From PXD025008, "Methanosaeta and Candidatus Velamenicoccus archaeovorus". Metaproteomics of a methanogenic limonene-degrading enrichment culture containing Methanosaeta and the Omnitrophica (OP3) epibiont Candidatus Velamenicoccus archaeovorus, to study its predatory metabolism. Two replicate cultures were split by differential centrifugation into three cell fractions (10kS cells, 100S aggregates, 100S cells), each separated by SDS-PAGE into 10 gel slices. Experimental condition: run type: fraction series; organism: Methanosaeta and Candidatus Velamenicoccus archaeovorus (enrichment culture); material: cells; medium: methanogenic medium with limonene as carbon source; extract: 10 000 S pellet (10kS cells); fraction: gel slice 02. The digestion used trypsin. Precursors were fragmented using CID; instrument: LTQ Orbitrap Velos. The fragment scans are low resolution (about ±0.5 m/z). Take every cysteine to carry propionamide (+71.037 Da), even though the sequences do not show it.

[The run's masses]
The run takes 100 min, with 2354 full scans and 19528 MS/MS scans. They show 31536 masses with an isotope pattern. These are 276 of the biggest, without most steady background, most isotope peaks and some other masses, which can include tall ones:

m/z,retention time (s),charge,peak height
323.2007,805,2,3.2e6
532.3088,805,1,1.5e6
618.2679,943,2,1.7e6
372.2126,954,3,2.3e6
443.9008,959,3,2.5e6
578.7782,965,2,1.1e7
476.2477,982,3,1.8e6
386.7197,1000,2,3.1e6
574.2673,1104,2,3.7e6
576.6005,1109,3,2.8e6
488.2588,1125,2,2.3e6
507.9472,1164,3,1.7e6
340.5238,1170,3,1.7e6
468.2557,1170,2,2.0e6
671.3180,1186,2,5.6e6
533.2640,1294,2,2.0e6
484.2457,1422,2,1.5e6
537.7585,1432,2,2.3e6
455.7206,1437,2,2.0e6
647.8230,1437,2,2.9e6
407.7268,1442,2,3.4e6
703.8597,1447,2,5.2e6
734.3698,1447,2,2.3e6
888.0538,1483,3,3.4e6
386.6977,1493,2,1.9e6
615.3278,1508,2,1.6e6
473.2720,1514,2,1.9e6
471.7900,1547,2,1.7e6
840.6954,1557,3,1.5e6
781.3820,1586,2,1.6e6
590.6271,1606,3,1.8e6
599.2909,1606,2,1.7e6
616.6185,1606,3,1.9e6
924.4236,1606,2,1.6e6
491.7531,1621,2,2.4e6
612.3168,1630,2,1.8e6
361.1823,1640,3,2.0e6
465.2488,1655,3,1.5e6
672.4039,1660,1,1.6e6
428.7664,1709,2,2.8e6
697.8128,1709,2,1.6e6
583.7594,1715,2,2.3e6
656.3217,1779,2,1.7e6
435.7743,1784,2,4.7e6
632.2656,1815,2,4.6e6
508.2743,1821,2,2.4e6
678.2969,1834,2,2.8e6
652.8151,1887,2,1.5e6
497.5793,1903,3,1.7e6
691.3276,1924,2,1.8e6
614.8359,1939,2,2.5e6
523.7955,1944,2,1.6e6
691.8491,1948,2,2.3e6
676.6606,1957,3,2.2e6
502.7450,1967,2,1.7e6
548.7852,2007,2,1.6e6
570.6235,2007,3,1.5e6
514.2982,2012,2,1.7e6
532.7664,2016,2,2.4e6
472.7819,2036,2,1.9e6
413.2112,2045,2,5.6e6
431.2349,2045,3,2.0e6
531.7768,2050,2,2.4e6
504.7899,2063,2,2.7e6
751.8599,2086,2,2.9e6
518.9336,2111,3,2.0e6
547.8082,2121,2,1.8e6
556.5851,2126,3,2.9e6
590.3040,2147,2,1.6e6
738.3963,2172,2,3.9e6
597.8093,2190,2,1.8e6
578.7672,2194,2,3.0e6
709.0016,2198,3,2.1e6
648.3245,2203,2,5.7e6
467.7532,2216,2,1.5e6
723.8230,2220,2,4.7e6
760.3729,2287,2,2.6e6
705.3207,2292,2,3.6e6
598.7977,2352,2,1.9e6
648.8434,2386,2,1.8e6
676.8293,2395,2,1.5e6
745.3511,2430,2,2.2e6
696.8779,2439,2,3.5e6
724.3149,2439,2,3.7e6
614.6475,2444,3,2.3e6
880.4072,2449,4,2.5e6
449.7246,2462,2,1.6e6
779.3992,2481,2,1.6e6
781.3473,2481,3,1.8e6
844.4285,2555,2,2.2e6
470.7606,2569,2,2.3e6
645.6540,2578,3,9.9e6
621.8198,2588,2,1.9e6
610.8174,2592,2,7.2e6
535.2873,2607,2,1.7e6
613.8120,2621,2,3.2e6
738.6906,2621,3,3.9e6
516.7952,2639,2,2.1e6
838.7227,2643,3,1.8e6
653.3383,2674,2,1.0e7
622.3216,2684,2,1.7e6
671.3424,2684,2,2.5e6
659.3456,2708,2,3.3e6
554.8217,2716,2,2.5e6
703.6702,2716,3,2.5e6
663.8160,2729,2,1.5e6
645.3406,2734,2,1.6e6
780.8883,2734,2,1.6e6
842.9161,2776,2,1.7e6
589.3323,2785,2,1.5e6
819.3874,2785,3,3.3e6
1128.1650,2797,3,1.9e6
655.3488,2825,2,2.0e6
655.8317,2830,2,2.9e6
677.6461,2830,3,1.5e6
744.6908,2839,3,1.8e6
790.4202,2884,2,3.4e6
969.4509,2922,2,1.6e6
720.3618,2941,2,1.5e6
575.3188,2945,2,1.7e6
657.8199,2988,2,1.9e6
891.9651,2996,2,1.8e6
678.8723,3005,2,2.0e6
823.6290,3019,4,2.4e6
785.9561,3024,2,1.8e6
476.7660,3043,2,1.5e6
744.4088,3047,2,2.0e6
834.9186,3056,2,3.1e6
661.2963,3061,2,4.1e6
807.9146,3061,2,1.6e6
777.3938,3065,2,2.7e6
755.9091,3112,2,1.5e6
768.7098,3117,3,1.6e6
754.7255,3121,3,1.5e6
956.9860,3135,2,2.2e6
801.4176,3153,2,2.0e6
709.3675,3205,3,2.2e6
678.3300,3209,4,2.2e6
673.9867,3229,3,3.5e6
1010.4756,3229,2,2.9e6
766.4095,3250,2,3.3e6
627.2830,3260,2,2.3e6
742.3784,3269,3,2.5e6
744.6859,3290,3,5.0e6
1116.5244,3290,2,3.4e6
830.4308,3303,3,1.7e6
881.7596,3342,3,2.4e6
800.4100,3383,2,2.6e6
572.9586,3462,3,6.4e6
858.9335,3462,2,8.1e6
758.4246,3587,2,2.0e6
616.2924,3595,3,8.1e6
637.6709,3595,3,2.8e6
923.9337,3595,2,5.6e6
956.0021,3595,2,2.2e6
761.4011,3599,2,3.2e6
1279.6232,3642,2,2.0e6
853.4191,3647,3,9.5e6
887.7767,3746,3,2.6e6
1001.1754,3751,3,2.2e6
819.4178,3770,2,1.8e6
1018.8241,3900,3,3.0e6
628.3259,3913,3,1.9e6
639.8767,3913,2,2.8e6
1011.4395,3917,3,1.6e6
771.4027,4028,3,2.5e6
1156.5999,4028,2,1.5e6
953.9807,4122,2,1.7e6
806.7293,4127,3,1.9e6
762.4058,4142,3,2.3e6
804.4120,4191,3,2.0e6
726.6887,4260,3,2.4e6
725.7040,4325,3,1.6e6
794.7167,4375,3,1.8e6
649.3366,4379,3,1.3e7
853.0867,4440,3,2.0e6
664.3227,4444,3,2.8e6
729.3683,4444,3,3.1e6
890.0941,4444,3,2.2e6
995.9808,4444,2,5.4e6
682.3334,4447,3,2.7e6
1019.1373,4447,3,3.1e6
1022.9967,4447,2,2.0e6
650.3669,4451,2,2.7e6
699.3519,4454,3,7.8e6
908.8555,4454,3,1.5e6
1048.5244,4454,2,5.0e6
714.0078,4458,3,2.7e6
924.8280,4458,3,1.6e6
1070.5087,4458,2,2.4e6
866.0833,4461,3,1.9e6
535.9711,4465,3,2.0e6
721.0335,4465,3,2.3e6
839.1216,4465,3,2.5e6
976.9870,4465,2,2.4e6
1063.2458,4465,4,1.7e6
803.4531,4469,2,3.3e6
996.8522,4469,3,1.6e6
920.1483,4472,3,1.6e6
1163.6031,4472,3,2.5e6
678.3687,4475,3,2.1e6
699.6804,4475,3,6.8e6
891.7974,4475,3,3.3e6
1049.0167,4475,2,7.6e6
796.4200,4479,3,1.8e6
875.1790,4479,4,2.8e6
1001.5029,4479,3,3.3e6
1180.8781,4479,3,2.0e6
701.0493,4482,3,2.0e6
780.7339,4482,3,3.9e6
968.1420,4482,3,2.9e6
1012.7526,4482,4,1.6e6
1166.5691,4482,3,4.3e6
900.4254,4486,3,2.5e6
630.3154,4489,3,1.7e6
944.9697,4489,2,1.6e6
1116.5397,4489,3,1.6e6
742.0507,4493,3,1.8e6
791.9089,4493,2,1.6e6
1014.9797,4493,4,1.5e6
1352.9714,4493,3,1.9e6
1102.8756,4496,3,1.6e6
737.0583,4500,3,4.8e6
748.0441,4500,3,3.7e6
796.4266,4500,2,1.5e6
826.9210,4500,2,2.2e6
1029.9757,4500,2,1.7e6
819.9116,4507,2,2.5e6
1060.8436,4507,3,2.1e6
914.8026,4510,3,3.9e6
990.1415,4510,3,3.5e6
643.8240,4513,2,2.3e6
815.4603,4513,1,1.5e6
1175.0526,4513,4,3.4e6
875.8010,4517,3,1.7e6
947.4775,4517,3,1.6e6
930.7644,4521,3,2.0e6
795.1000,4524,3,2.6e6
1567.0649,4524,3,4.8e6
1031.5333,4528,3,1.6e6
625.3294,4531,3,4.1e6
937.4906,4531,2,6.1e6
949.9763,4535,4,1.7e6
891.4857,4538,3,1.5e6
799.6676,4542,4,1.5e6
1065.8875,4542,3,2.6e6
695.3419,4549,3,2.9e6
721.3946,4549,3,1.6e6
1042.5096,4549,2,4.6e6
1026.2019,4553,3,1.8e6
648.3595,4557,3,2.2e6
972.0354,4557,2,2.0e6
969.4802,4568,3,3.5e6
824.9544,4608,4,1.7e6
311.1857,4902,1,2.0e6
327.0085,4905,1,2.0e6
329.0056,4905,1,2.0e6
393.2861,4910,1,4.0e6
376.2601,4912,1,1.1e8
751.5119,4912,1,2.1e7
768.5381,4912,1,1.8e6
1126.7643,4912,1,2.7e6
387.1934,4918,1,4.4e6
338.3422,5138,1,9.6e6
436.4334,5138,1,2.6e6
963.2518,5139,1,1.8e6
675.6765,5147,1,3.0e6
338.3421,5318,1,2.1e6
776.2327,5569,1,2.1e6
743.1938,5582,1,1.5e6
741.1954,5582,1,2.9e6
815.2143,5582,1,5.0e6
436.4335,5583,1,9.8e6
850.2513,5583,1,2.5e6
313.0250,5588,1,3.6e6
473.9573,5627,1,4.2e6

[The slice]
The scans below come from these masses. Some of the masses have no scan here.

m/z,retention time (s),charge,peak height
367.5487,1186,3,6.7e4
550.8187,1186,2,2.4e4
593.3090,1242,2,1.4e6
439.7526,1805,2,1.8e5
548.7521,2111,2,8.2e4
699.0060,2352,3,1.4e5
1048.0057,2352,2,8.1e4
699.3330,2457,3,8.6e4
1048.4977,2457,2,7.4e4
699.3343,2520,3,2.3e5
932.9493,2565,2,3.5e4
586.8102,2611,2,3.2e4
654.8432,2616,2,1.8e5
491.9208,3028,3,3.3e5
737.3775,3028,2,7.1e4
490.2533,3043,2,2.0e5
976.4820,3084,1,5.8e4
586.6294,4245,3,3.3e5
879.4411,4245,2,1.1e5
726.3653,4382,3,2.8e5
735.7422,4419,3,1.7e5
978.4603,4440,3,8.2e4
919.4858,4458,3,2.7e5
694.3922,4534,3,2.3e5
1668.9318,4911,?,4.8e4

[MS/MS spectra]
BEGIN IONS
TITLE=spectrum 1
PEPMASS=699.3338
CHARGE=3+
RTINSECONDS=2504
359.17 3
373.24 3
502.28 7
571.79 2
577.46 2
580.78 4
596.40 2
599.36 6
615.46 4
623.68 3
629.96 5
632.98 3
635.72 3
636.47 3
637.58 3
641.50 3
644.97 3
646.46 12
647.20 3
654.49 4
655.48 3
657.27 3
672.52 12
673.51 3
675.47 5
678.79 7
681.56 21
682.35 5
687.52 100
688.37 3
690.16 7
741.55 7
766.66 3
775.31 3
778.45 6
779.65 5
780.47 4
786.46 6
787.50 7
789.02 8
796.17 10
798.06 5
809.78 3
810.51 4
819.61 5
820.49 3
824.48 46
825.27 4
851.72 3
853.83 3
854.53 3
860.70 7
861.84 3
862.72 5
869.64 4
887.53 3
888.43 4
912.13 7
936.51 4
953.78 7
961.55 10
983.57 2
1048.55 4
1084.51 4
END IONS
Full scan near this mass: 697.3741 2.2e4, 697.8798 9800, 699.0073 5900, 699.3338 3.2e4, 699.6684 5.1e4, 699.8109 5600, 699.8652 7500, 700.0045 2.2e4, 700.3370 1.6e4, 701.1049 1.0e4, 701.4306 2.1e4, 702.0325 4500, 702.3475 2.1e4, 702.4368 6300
Putative peptide: ATGETSQNFNGTTN[Deamidated]GLEVVR
ID confidence: 50%
Other contenders: ATGETSQNFN[Deamidated]GTTNGLEVVR, probability 45%
These differ only in where the modification sits.
Ion assignments (best match):
mz,ion
359.17,b4
373.24,y3
502.28,y4
615.46,y5
646.46,b13-H2O^2
672.52,y6
673.51,y6 iso1
675.47,b7
787.50,y7
936.51,b9
961.55,b19^2

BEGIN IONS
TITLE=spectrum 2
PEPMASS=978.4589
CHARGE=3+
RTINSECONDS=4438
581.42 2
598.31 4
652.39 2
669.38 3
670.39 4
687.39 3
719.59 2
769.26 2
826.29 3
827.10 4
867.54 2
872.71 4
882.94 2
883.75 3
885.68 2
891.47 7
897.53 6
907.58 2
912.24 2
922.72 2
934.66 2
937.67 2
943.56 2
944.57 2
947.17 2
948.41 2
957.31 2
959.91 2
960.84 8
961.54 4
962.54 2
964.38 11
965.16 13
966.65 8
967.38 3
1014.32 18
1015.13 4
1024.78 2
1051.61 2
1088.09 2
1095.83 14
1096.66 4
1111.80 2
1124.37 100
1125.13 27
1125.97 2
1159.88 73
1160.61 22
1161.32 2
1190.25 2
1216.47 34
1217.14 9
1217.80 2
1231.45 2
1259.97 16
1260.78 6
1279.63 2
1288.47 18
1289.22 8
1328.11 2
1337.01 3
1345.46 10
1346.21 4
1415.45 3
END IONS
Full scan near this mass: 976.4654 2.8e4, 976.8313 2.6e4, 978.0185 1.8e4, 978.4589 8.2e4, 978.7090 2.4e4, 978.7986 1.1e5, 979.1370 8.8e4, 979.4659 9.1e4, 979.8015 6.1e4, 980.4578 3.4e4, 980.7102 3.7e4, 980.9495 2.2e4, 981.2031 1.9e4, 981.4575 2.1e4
Putative peptide: DENGSLAGYVYIDVADRDIGSYVNEAK
ID confidence: 90%
Ion assignments:
mz,ion
598.31,b6-H2O
687.39,b7
719.59,y13^2
867.54,y8
882.94,y16^2
964.38,y17^2
1014.32,y18^2
1095.83,y19^2
1124.37,y20^2
1159.88,y21^2
1216.47,y22^2
1259.97,y23^2
1288.47,y24^2
1345.46,y25^2

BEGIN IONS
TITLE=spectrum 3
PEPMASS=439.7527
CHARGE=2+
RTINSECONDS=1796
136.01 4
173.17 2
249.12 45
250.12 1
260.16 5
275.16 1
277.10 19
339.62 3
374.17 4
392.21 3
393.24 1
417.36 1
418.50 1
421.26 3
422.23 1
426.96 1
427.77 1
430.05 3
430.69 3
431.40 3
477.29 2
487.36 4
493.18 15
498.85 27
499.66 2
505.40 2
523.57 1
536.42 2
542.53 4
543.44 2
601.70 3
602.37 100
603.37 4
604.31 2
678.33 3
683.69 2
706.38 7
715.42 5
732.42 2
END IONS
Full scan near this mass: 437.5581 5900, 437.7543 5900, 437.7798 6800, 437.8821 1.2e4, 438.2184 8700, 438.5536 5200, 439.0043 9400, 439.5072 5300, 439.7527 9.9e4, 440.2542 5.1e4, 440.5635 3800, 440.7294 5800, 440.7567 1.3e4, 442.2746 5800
Putative peptide: YLIDINK
ID confidence: 90%
Ion assignments:
mz,ion
249.12,a2
277.10,b2
374.17,y3
430.69,p-H2O^2
487.36,b4-H2O
602.37,y5
603.37,y5 iso1

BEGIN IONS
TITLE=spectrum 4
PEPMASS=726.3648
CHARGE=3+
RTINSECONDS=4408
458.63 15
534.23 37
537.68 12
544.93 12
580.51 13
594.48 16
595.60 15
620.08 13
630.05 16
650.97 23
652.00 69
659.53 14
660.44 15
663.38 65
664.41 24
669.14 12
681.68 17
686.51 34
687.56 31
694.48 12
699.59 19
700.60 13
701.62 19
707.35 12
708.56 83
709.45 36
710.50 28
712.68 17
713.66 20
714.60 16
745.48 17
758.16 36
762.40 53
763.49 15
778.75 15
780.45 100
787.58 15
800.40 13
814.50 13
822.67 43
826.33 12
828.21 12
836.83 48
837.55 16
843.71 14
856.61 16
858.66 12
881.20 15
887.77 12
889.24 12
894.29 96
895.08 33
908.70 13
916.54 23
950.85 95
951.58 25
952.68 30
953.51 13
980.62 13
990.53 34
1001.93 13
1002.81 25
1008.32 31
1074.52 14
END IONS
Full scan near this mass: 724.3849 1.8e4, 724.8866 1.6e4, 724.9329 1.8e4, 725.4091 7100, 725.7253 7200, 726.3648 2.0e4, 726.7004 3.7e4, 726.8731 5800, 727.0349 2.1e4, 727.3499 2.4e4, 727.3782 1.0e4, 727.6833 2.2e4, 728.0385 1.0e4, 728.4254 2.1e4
Putative peptide: VDM[Oxidation]VQDKELIDLVEMEVR
ID confidence: 99%
Ion assignments:
mz,ion
534.23,y4
537.68,b9^2
594.48,b10^2
652.00,b11^2
663.38,y5
664.41,y5 iso1
708.56,b12^2
758.16,b13^2
762.40,y6
763.49,y6 iso1
822.67,b14^2
908.70,y15^2
952.68,b16^2
990.53,y8
1001.93,b17^2
1074.52,b9

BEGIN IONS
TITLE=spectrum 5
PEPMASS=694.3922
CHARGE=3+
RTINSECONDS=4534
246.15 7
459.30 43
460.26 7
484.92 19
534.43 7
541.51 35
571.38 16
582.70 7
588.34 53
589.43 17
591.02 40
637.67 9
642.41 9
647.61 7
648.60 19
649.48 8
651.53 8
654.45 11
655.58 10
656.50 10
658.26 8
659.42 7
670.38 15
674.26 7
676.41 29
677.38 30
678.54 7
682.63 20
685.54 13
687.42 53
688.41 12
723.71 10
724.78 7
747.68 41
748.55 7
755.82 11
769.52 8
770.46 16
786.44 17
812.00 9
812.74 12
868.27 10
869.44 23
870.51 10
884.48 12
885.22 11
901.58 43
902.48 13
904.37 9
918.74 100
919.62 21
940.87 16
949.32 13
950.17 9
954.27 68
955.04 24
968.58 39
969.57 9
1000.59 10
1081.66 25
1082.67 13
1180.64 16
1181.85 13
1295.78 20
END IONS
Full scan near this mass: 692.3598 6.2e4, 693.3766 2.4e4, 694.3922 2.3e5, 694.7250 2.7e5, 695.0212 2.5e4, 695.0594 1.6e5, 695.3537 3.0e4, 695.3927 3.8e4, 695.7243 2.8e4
Putative peptide: IAESGLAQVVLVDVVENVAR
ID confidence: 99%
Ion assignments:
mz,ion
246.15,y2
459.30,y4
460.26,y4 iso1
484.92,b10^2
541.51,b11^2
571.38,b6
588.34,y5
589.43,y5 iso1
591.02,b12^2
642.41,b7
647.61,y12-H2O^2
648.60,b13^2
670.38,y6-NH3
687.42,y6
688.41,y6 iso1
747.68,b15^2
755.82,y14^2
770.46,b8
786.44,y7
812.00,b16^2
812.74,y15^2
869.44,b9
870.51,b9 iso1
884.48,y8-NH3 or y17^2
901.58,y8
902.48,y8 iso1
918.74,b18^2
949.32,y18^2
954.27,b19^2
968.58,b10
969.57,b10 iso1
1000.59,y9
1081.66,b11
1082.67,b11 iso1
1180.64,b12
1295.78,b13

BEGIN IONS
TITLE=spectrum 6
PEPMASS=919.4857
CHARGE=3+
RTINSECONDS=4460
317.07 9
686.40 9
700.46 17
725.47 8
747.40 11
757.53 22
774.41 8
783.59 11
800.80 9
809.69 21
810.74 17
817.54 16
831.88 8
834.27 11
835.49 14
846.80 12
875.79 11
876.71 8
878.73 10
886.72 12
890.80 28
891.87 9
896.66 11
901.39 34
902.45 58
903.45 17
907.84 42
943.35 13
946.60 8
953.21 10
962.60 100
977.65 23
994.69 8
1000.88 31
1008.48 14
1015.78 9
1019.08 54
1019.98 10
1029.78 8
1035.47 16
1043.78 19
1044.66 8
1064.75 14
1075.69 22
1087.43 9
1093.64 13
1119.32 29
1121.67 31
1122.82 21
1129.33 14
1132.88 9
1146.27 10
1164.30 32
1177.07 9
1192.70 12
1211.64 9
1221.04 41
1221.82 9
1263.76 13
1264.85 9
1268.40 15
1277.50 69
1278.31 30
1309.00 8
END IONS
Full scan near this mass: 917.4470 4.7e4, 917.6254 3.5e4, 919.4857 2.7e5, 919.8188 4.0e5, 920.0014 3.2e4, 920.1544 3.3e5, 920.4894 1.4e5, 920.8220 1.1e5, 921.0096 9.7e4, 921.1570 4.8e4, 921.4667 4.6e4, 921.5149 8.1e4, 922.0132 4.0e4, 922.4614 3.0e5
Putative peptide: LILHFPEDNAIWSVGSGYGGNVLLGK
ID confidence: 90%
Ion assignments:
mz,ion
700.46,y7
725.47,b12^2
747.40,y15^2
757.53,y8
809.69,b14-H2O^2
890.80,b16^2
896.66,y18^2
977.65,y10
1000.88,b18^2
1064.75,y11
1121.67,y12
1122.82,y12 iso1
1164.30,b22^2
1211.64,b23-H2O^2
1221.04,b23^2
1263.76,b11
1264.85,b11 iso1
1268.40,b24-H2O^2
1277.50,b24^2

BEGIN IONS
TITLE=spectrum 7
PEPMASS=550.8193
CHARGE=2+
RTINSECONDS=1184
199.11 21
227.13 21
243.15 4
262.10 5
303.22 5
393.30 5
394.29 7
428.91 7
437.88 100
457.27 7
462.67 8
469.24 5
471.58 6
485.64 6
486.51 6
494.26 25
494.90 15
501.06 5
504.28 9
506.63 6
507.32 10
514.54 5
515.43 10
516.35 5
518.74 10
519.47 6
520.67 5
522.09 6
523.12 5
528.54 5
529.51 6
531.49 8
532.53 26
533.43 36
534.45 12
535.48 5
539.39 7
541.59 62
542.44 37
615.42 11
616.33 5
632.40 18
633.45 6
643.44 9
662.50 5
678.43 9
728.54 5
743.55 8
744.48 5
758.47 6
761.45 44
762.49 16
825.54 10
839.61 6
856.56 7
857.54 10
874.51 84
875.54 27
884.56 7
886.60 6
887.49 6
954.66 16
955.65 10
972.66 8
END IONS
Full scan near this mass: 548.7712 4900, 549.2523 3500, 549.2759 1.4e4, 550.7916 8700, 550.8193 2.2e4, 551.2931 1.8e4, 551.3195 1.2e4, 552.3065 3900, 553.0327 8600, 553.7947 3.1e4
Putative peptide: LLLEQNKDK
ID confidence: 99%
Ion assignments:
mz,ion
199.11,a2
227.13,b2
262.10,y2
437.88,y7^2
494.26,y8^2
504.28,y4
541.59,p-H2O^2
615.42,y5-NH3
616.33,y5-NH3 iso1
632.40,y5
633.45,y5 iso1
761.45,y6
762.49,y6 iso1
839.61,b7
856.56,y7-H2O
857.54,y7-NH3
874.51,y7
875.54,y7 iso1
954.66,b8
955.65,b8 iso1

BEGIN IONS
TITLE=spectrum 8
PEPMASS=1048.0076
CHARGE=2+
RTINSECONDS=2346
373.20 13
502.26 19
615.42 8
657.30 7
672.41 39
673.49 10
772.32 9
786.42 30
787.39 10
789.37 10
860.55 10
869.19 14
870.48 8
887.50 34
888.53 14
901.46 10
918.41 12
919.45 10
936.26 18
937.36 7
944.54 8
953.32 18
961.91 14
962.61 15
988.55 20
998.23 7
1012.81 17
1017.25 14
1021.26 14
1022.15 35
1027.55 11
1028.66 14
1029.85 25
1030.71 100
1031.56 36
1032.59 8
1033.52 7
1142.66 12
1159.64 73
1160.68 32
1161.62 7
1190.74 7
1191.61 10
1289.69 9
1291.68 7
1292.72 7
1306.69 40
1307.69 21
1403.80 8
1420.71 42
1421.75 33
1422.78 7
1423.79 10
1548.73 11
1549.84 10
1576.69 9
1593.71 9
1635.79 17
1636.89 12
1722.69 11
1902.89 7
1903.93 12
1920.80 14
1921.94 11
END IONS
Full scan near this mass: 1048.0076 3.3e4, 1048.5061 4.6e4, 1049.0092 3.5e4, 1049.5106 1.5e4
Putative peptide: ATGETSQNFNGTTNGLEVVR
ID confidence: 99%
Ion assignments:
mz,ion
373.20,y3
502.26,y4
615.42,y5
657.30,b7-H2O
672.41,y6
673.49,y6 iso1
772.32,b8-NH3
786.42,y7
787.39,y7 iso1
789.37,b8
869.19,y16^2
870.48,y8-NH3
887.50,y8
888.53,y8 iso1
918.41,b9-H2O
936.26,b9
937.36,b9 iso1
961.91,y18^2
988.55,y9
1012.81,y19^2
1027.55,y10-H2O
1142.66,y11-NH3
1159.64,y11
1160.68,y11 iso1
1289.69,y12-NH3
1291.68,b13-H2O
1292.72,b13-NH3
1306.69,y12
1307.69,y12 iso1
1403.80,y13-NH3
1420.71,y13
1421.75,y13 iso1
1548.73,y14
1549.84,y14 iso1
1576.69,b16-NH3
1593.71,b16
1635.79,y15
1636.89,y15 iso1
1722.69,b17
1902.89,b19-H2O
1903.93,b19-NH3
1920.80,b19
1921.94,b19 iso1

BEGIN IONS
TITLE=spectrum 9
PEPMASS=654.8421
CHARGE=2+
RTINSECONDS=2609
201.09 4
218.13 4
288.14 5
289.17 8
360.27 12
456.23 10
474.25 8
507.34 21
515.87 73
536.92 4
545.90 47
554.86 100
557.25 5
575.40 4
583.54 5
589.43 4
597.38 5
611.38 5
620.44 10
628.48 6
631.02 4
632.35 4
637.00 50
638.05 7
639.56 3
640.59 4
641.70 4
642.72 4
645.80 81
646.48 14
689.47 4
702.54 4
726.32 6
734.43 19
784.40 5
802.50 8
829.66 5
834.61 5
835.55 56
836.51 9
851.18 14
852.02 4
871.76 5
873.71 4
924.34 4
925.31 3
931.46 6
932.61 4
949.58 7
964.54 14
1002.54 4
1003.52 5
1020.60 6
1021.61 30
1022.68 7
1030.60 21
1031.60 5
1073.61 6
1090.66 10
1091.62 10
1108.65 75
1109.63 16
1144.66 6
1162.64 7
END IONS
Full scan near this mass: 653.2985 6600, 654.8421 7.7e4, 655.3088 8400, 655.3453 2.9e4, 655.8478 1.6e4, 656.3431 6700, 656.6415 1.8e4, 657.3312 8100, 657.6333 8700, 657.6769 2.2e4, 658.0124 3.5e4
Putative peptide: SLSGETNLFAAAK
ID confidence: 99%
Ion assignments:
mz,ion
218.13,y2
288.14,b3
289.17,y3
360.27,y4
456.23,b5-H2O
474.25,b5
507.34,y5
545.90,y11-H2O^2
554.86,y11^2
557.25,b6-H2O
575.40,b6
611.38,y12^2
620.44,y6
645.80,p-H2O^2
689.47,b7
734.43,y7
784.40,b8-H2O
802.50,b8
835.55,y8
836.51,y8 iso1
931.46,b9-H2O
949.58,b9
964.54,y9
1002.54,b10-H2O
1020.60,b10
1021.61,y10
1022.68,y10 iso1
1073.61,b11-H2O
1090.66,y11-H2O
1108.65,y11
1109.63,y11 iso1
1144.66,b12-H2O
1162.64,b12

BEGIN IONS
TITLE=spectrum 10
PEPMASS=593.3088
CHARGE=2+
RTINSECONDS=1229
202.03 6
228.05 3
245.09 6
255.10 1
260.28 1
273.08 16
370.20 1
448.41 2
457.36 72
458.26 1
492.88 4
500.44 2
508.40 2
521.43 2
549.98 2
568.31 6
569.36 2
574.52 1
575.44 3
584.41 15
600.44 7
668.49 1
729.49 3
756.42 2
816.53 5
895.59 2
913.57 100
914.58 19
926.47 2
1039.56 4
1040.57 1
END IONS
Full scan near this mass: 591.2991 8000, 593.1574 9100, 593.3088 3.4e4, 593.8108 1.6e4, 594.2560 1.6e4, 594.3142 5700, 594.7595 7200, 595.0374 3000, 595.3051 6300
Putative peptide: SGGAPSEPTAAIK
ID confidence: 99%
Ion assignments:
mz,ion
202.03,b3
245.09,a4
260.28,y2
273.08,b4
370.20,b5
457.36,y9^2 or b6
492.88,y10^2
521.43,y11^2
568.31,b7-H2O
569.36,b7-H2O iso1
584.41,p-H2O^2
600.44,y6
729.49,y7
816.53,y8
895.59,y9-H2O
913.57,y9
914.58,y9 iso1
926.47,b11
1039.56,b12
1040.57,b12 iso1

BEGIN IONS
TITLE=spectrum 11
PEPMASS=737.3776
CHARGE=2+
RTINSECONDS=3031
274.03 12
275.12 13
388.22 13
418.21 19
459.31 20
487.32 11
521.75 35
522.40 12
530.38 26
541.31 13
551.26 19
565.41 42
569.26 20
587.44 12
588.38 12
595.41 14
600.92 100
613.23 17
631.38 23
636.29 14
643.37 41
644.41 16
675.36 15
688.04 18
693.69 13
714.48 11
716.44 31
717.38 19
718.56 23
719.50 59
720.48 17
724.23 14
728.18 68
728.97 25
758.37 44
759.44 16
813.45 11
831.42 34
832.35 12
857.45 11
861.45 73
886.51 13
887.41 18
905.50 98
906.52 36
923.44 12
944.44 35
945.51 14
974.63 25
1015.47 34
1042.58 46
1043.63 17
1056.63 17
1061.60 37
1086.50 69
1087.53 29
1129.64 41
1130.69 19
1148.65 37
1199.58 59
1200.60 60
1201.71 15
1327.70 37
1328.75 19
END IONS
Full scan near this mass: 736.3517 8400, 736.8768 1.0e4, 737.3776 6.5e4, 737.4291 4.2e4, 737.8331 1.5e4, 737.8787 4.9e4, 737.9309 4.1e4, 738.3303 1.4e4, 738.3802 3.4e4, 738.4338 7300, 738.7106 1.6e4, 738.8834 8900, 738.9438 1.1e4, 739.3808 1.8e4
Putative peptide: SWASHFDIAAIQK
ID confidence: 99%
Ion assignments:
mz,ion
274.03,b2
275.12,y2
388.22,y3
459.31,y4
521.75,y9^2
530.38,y5
541.31,a5
551.26,b5-H2O
565.41,y10^2
569.26,b5
600.92,y11^2
643.37,y6
644.41,y6 iso1
716.44,b6
728.18,p-H2O^2
758.37,y7
759.44,y7 iso1
831.42,b7
832.35,b7 iso1
905.50,y8
906.52,y8 iso1
944.44,b8
945.51,b8 iso1
1015.47,b9
1042.58,y9
1043.63,y9 iso1
1086.50,b10
1087.53,b10 iso1
1129.64,y10
1130.69,y10 iso1
1199.58,b11
1200.60,y11
1201.71,y11 iso1
1327.70,b12
1328.75,b12 iso1

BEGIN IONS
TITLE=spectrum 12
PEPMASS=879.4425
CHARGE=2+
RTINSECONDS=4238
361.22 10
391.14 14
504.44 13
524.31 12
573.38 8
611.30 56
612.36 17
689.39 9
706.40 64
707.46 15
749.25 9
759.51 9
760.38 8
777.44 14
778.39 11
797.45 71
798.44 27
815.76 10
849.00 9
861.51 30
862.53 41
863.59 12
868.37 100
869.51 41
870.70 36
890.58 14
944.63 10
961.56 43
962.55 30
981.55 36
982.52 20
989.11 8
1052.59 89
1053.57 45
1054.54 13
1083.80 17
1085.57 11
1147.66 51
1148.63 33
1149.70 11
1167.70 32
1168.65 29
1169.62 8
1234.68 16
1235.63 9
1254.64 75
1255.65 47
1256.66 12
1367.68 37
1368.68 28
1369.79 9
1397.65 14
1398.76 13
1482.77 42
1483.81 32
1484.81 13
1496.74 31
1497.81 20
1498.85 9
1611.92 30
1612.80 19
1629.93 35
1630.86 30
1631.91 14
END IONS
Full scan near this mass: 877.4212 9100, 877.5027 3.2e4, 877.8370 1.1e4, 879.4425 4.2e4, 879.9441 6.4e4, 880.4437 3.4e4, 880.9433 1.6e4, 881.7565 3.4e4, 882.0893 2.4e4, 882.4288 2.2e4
Putative peptide: KFDLSDALAWSYVDK
ID confidence: 99%
Ion assignments:
mz,ion
361.22,y3
391.14,b3
504.44,b4
524.31,y4
573.38,b5-H2O
611.30,y5
612.36,y5 iso1
689.39,b6-NH3
706.40,b6
707.46,b6 iso1
759.51,b7-H2O
777.44,b7
797.45,y6
798.44,y6 iso1
815.76,y14^2
868.37,y7
869.51,y7 iso1
890.58,b8
961.56,b9
962.55,b9 iso1
981.55,y8
982.52,y8 iso1
1052.59,y9
1053.57,y9 iso1
1147.66,b10
1148.63,b10 iso1
1167.70,y10
1168.65,y10 iso1
1234.68,b11
1235.63,b11 iso1
1254.64,y11
1255.65,y11 iso1
1367.68,y12
1368.68,y12 iso1
1397.65,b12
1398.76,b12 iso1
1482.77,y13
1483.81,y13 iso1
1496.74,b13
1497.81,b13 iso1
1611.92,b14
1629.93,y14
1630.86,y14 iso1

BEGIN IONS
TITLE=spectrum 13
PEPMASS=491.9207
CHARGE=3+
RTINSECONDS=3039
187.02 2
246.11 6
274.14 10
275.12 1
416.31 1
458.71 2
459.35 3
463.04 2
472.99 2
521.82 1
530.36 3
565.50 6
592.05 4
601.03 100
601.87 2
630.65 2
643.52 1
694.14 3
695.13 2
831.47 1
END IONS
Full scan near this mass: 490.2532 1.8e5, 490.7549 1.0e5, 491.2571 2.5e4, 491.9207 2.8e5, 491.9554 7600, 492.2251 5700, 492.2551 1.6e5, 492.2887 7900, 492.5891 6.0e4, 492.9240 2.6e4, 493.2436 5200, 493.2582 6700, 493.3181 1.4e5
The same neutral mass as scan 11, in a different charge state and at about the same time. Recurring here: that scan's b2, b7, y4, y5, y6, y10^2 and y11^2.
Putative peptide: SWASHFDIAAIQK
ID confidence: 99%
Ion assignments:
mz,ion
246.11,a2
274.14,b2
459.35,y4
463.04,y12^3
530.36,y5
565.50,y10^2
601.03,y11^2
643.52,y6
694.14,y12^2
831.47,b7

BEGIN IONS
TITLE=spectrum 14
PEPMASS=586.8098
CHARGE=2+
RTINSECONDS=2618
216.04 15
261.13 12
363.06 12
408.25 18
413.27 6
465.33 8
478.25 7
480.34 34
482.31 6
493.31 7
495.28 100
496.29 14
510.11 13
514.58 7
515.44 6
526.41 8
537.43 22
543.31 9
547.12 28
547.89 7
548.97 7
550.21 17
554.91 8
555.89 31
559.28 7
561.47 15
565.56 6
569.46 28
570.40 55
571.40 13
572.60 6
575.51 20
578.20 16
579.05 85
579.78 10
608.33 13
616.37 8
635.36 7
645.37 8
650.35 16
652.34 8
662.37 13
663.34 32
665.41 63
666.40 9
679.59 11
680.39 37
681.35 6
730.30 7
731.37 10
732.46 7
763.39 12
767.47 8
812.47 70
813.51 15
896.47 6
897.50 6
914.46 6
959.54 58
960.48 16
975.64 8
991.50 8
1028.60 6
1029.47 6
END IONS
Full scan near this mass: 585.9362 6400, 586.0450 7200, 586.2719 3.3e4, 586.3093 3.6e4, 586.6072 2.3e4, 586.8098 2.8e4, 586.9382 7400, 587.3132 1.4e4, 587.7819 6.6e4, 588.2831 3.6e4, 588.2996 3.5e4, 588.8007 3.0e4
Putative peptide: no confident match

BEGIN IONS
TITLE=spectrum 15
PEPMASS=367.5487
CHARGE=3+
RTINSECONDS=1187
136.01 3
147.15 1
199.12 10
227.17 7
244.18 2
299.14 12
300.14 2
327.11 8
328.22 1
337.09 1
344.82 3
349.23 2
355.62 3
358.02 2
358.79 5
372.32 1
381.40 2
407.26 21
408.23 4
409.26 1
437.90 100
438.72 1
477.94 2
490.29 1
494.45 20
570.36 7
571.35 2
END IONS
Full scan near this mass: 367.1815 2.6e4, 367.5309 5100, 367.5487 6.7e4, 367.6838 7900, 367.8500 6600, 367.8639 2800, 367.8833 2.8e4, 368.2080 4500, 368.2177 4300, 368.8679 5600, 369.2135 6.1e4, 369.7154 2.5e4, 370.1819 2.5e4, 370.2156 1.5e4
Same neutral mass as scan 7, at another charge and at about the same time. Shared peaks include scan 7's b2, y7^2 and y8^2.
Putative peptide: LLLEQNKDK
ID confidence: 95%
Ion assignments:
mz,ion
199.12,a2
227.17,b2
299.14,b5^2
437.90,y7^2
494.45,y8^2

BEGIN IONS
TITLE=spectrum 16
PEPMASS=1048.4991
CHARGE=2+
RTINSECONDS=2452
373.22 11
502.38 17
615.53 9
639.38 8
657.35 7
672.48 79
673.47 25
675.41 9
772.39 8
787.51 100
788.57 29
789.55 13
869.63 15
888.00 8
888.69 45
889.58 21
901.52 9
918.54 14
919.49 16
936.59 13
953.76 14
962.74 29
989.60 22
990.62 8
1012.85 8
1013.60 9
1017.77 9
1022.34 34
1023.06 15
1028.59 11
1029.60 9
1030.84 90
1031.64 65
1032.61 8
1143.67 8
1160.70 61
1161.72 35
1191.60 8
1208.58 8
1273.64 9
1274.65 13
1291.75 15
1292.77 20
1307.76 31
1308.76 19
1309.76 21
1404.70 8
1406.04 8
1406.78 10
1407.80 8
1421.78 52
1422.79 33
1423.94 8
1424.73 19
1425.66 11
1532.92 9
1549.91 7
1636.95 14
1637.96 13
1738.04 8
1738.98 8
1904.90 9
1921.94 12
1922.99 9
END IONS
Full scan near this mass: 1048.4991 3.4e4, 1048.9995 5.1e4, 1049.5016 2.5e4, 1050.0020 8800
Compared with scan 8, this peptide measures about 0.98 Da heavier. Shared peaks include scan 8's b9, y3, y4, y5, y6 and y16^2.
Putative peptide: ATGETSQNFNGTTN[Deamidated]GLEVVR
ID confidence: 98%
Ion assignments:
mz,ion
373.22,y3
502.38,y4
615.53,y5
657.35,b7-H2O
672.48,y6
673.47,y6 iso1
675.41,b7
772.39,b8-NH3
787.51,y7
788.57,y7 iso1
869.63,y16^2
888.69,y8
889.58,y8 iso1
918.54,b9-H2O
919.49,b9-NH3
936.59,b9
953.76,y18-H2O^2
962.74,y18^2
989.60,y9
990.62,y9 iso1
1028.59,y10-H2O
1143.67,y11-NH3
1160.70,y11
1161.72,y11 iso1
1191.60,b12-NH3
1208.58,b12
1307.76,y12
1308.76,y12 iso1
1309.76,b13
1404.70,y13-NH3
1421.78,y13
1422.79,y13 iso1
1424.73,b14
1425.66,b14 iso1
1549.91,y14
1636.95,y15
1637.96,y15 iso1
1738.04,y16
1738.98,y16 iso1
1904.90,b19-NH3
1921.94,b19
1922.99,b19 iso1

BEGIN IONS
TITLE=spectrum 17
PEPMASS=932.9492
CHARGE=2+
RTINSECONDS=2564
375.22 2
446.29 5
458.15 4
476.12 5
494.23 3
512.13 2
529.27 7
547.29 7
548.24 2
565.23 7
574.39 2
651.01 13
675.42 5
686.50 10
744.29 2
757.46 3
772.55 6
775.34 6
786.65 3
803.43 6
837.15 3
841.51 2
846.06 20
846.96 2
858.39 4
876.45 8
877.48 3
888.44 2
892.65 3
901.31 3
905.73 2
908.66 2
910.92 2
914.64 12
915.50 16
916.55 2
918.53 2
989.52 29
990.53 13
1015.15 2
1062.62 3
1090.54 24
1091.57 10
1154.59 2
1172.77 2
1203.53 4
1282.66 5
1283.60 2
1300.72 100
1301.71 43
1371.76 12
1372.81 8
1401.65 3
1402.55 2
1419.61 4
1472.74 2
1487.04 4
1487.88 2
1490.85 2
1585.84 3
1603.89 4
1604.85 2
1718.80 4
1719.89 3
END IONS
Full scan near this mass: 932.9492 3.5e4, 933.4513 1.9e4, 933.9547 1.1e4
Putative peptide: SSFGDAPLTGEQTQALDK
ID confidence: 99%
Ion assignments:
mz,ion
375.22,y3
446.29,y4
476.12,b5-H2O
494.23,b5
547.29,b6-H2O
565.23,b6
574.39,y5
651.01,y12^2
675.42,y6
686.50,y13^2
757.46,b8-H2O
772.55,y15^2
775.34,b8
803.43,y7
846.06,y16^2
858.39,b9-H2O
876.45,b9
877.48,b9 iso1
915.50,y8-NH3 or b10-H2O
989.52,y9
990.53,y9 iso1
1062.62,b11
1090.54,y10
1091.57,y10 iso1
1203.53,y11
1282.66,y12-H2O
1300.72,y12
1301.71,y12 iso1
1371.76,y13
1372.81,y13 iso1
1401.65,b14-H2O
1419.61,b14
1472.74,b15-H2O
1585.84,b16-H2O
1603.89,b16
1604.85,b16 iso1
1718.80,b17
1719.89,b17 iso1

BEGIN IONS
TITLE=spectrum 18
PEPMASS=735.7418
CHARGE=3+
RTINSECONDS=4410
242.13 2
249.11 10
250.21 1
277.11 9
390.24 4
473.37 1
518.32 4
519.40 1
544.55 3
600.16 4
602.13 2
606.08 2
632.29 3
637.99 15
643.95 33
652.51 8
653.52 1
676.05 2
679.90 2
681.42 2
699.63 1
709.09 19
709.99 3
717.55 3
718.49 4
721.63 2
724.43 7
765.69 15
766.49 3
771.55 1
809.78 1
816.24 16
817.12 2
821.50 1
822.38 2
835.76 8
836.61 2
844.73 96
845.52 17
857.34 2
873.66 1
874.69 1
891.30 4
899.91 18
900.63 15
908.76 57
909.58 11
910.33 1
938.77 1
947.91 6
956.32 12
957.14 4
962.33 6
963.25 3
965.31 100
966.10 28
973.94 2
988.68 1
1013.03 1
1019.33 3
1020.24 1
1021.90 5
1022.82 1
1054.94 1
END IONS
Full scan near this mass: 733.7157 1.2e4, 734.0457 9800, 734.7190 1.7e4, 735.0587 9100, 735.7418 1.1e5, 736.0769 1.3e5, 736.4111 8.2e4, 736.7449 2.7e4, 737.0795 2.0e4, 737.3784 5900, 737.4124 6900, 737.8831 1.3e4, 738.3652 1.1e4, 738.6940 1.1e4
Putative peptide: YLLQGTILTDVDETVAGIKR
ID confidence: 99%
Ion assignments:
mz,ion
249.11,a2
277.11,b2
390.24,b3
518.32,b4
519.40,b4 iso1
602.13,y11^2
643.95,y18^3
652.51,y12^2
709.09,y13^2
765.69,y14^2
816.24,y15^2
835.76,y16-H2O^2 or y16-NH3^2
844.73,y16^2
899.91,y17-H2O^2 or y17-NH3^2
908.76,y17^2
956.32,y18-H2O^2
965.31,y18^2
1021.90,y19^2

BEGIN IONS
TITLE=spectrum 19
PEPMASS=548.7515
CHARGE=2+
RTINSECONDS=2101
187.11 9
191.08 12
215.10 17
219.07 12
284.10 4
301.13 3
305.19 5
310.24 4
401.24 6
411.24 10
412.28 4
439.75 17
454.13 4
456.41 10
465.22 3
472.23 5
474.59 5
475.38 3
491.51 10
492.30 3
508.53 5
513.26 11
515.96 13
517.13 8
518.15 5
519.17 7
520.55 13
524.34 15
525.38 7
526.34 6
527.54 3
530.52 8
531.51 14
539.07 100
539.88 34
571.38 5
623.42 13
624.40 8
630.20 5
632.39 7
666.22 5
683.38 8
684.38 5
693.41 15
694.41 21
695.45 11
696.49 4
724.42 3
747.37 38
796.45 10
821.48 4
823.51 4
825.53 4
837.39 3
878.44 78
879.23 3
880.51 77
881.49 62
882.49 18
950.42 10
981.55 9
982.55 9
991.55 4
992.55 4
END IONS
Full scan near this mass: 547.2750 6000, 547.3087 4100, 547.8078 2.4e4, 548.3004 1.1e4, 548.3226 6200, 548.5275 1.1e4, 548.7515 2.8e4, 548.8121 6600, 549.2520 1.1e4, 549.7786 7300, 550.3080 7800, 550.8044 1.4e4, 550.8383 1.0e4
Putative peptide: AFMDDQEIK
ID confidence: 99%
Ion assignments:
mz,ion
191.08,a2
219.07,b2
439.75,y7^2
465.22,b4
513.26,y8^2
632.39,y5
747.37,y6
837.39,b7
878.44,y7
950.42,b8

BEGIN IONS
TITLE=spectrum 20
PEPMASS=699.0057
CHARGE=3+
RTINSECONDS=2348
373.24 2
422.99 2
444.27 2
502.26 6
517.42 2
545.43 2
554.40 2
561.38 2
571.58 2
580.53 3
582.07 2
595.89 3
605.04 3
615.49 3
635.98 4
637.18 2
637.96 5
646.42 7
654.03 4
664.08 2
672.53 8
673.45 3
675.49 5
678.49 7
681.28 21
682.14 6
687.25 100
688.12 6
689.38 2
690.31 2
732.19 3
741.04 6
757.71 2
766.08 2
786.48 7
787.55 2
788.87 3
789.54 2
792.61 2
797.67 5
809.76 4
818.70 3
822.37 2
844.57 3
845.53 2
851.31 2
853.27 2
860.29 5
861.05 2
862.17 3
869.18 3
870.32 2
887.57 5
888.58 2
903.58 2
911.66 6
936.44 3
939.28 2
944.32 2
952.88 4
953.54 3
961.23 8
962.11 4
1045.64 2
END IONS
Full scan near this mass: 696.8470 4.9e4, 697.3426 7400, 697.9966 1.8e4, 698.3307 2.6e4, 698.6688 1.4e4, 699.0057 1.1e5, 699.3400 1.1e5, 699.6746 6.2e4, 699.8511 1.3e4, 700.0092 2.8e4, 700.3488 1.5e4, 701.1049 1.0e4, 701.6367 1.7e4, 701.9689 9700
The same neutral mass as scan 8, in a different charge state and at about the same time. Recurring here: that scan's b9, y3, y4, y5, y6, y7 and y8.
Putative peptide: ATGETSQNFNGTTNGLEVVR
ID confidence: 99%
Ion assignments:
mz,ion
373.24,y3
502.26,y4
580.53,y11^2
615.49,y5
654.03,y12^2
672.53,y6
673.45,y6 iso1
786.48,y7
787.55,y7 iso1
818.70,y15^2
887.57,y8
888.58,y8 iso1
936.44,b9

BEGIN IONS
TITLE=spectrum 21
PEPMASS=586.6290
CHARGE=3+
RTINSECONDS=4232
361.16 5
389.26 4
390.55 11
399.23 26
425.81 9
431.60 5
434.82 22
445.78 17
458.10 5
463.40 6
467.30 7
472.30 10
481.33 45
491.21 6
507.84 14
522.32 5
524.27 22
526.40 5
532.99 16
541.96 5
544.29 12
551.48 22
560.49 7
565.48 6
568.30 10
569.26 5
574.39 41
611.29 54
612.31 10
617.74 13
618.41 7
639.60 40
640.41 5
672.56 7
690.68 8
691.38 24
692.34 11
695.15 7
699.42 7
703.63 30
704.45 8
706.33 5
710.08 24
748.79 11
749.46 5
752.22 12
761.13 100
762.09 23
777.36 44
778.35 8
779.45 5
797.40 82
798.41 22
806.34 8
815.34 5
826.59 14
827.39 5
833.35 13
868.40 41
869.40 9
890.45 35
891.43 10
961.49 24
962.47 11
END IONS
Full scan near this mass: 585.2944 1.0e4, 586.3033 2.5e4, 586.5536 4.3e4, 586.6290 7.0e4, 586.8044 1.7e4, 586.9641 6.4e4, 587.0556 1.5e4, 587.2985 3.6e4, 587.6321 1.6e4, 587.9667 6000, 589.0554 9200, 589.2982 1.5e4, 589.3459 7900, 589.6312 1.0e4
The same neutral mass as scan 12, at another charge and at about the same time. The peaks in common include scan 12's b8, b9, y3, y4, y5, y6, y7 and y14^2.
Putative peptide: KFDLSDALAWSYVDK
ID confidence: 99%
Ion assignments:
mz,ion
361.16,y3
389.26,b7^2
399.23,y6^2
425.81,y7-H2O^2
434.82,y7^2
445.78,b8^2
472.30,b9-H2O^2
481.33,b9^2
491.21,y8^2
524.27,y4
574.39,b10^2
611.29,y5
612.31,y5 iso1
617.74,b11^2
699.42,b12^2
706.33,b6
748.79,b13^2
777.36,b7
778.35,b7 iso1
797.40,y6
798.41,y6 iso1
815.34,y14^2
868.40,y7
869.40,y7 iso1
890.45,b8
891.43,b8 iso1
961.49,b9
962.47,b9 iso1

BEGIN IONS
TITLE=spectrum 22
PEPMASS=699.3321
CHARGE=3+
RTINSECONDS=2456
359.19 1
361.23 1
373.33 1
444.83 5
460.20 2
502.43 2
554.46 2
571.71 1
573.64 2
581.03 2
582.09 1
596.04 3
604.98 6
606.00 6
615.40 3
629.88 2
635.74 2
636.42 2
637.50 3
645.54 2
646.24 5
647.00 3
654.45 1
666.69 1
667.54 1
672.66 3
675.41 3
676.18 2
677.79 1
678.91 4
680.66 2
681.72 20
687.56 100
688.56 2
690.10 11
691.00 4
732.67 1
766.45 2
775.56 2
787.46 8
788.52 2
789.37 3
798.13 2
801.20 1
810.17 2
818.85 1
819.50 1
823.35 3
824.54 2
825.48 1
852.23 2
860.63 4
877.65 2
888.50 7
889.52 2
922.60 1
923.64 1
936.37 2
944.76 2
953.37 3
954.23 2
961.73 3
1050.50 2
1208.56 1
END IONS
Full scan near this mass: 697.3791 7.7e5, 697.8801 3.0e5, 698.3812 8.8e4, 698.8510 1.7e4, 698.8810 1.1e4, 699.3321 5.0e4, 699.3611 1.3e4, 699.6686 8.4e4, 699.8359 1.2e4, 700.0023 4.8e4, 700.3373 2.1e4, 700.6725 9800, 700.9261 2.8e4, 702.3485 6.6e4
The same neutral mass as scan 16, at another charge and at about the same time. Recurring here: that scan's b7, b12, y4, y5, y7 and y8.
Putative peptide: ATGETSQNFNGTTN[Deamidated]GLEVVR
ID confidence: 98%
Ion assignments:
mz,ion
444.83,y8^2
502.43,y4
554.46,b11^2
581.03,y11^2
604.98,b12^2
615.40,y5
675.41,b7
787.46,y7
788.52,y7 iso1
789.37,b8
888.50,y8
889.52,y8 iso1
1050.50,b10
1208.56,b12

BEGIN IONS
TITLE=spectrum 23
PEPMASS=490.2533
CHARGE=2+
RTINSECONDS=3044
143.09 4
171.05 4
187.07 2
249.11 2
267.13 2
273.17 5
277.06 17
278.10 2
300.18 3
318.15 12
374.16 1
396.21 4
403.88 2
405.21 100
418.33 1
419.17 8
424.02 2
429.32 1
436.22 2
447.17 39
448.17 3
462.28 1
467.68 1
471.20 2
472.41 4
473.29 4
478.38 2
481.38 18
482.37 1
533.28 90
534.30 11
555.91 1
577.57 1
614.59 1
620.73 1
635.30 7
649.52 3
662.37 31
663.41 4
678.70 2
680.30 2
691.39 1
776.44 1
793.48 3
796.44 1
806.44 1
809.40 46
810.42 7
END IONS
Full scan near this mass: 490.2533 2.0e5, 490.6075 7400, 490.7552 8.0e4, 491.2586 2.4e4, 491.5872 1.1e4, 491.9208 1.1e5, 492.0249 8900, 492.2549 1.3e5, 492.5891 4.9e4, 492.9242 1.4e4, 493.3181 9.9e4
Putative peptide: GIFEPFNR
ID confidence: 95%
Ion assignments:
mz,ion
143.09,a2
171.05,b2
300.18,b3-H2O
318.15,b3
396.21,y6-H2O^2
405.21,y6^2
447.17,b4
448.17,b4 iso1
481.38,p-H2O^2
533.28,y4
534.30,y4 iso1
662.37,y5
809.40,y6
810.42,y6 iso1

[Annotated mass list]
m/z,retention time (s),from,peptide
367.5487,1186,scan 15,LLLEQNKDK
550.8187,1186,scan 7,LLLEQNKDK
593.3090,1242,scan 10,SGGAPSEPTAAIK
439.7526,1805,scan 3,YLIDINK
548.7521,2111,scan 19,AFMDDQEIK
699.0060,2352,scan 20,ATGETSQNFNGTTNGLEVVR
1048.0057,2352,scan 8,ATGETSQNFNGTTNGLEVVR
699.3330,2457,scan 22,ATGETSQNFNGTTN[Deamidated]GLEVVR
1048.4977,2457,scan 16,ATGETSQNFNGTTN[Deamidated]GLEVVR
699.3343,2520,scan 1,ATGETSQNFNGTTN[Deamidated]GLEVVR (site uncertain)
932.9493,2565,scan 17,SSFGDAPLTGEQTQALDK
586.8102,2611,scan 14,unknown
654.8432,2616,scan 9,SLSGETNLFAAAK
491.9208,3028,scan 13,SWASHFDIAAIQK
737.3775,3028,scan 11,SWASHFDIAAIQK
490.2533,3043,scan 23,GIFEPFNR
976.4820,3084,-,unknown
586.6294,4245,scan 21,KFDLSDALAWSYVDK
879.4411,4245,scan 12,KFDLSDALAWSYVDK
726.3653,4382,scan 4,VDM[Oxidation]VQDKELIDLVEMEVR
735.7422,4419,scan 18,YLLQGTILTDVDETVAGIKR
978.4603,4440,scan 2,DENGSLAGYVYIDVADRDIGSYVNEAK
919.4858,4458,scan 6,LILHFPEDNAIWSVGSGYGGNVLLGK
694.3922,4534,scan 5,IAESGLAQVVLVDVVENVAR
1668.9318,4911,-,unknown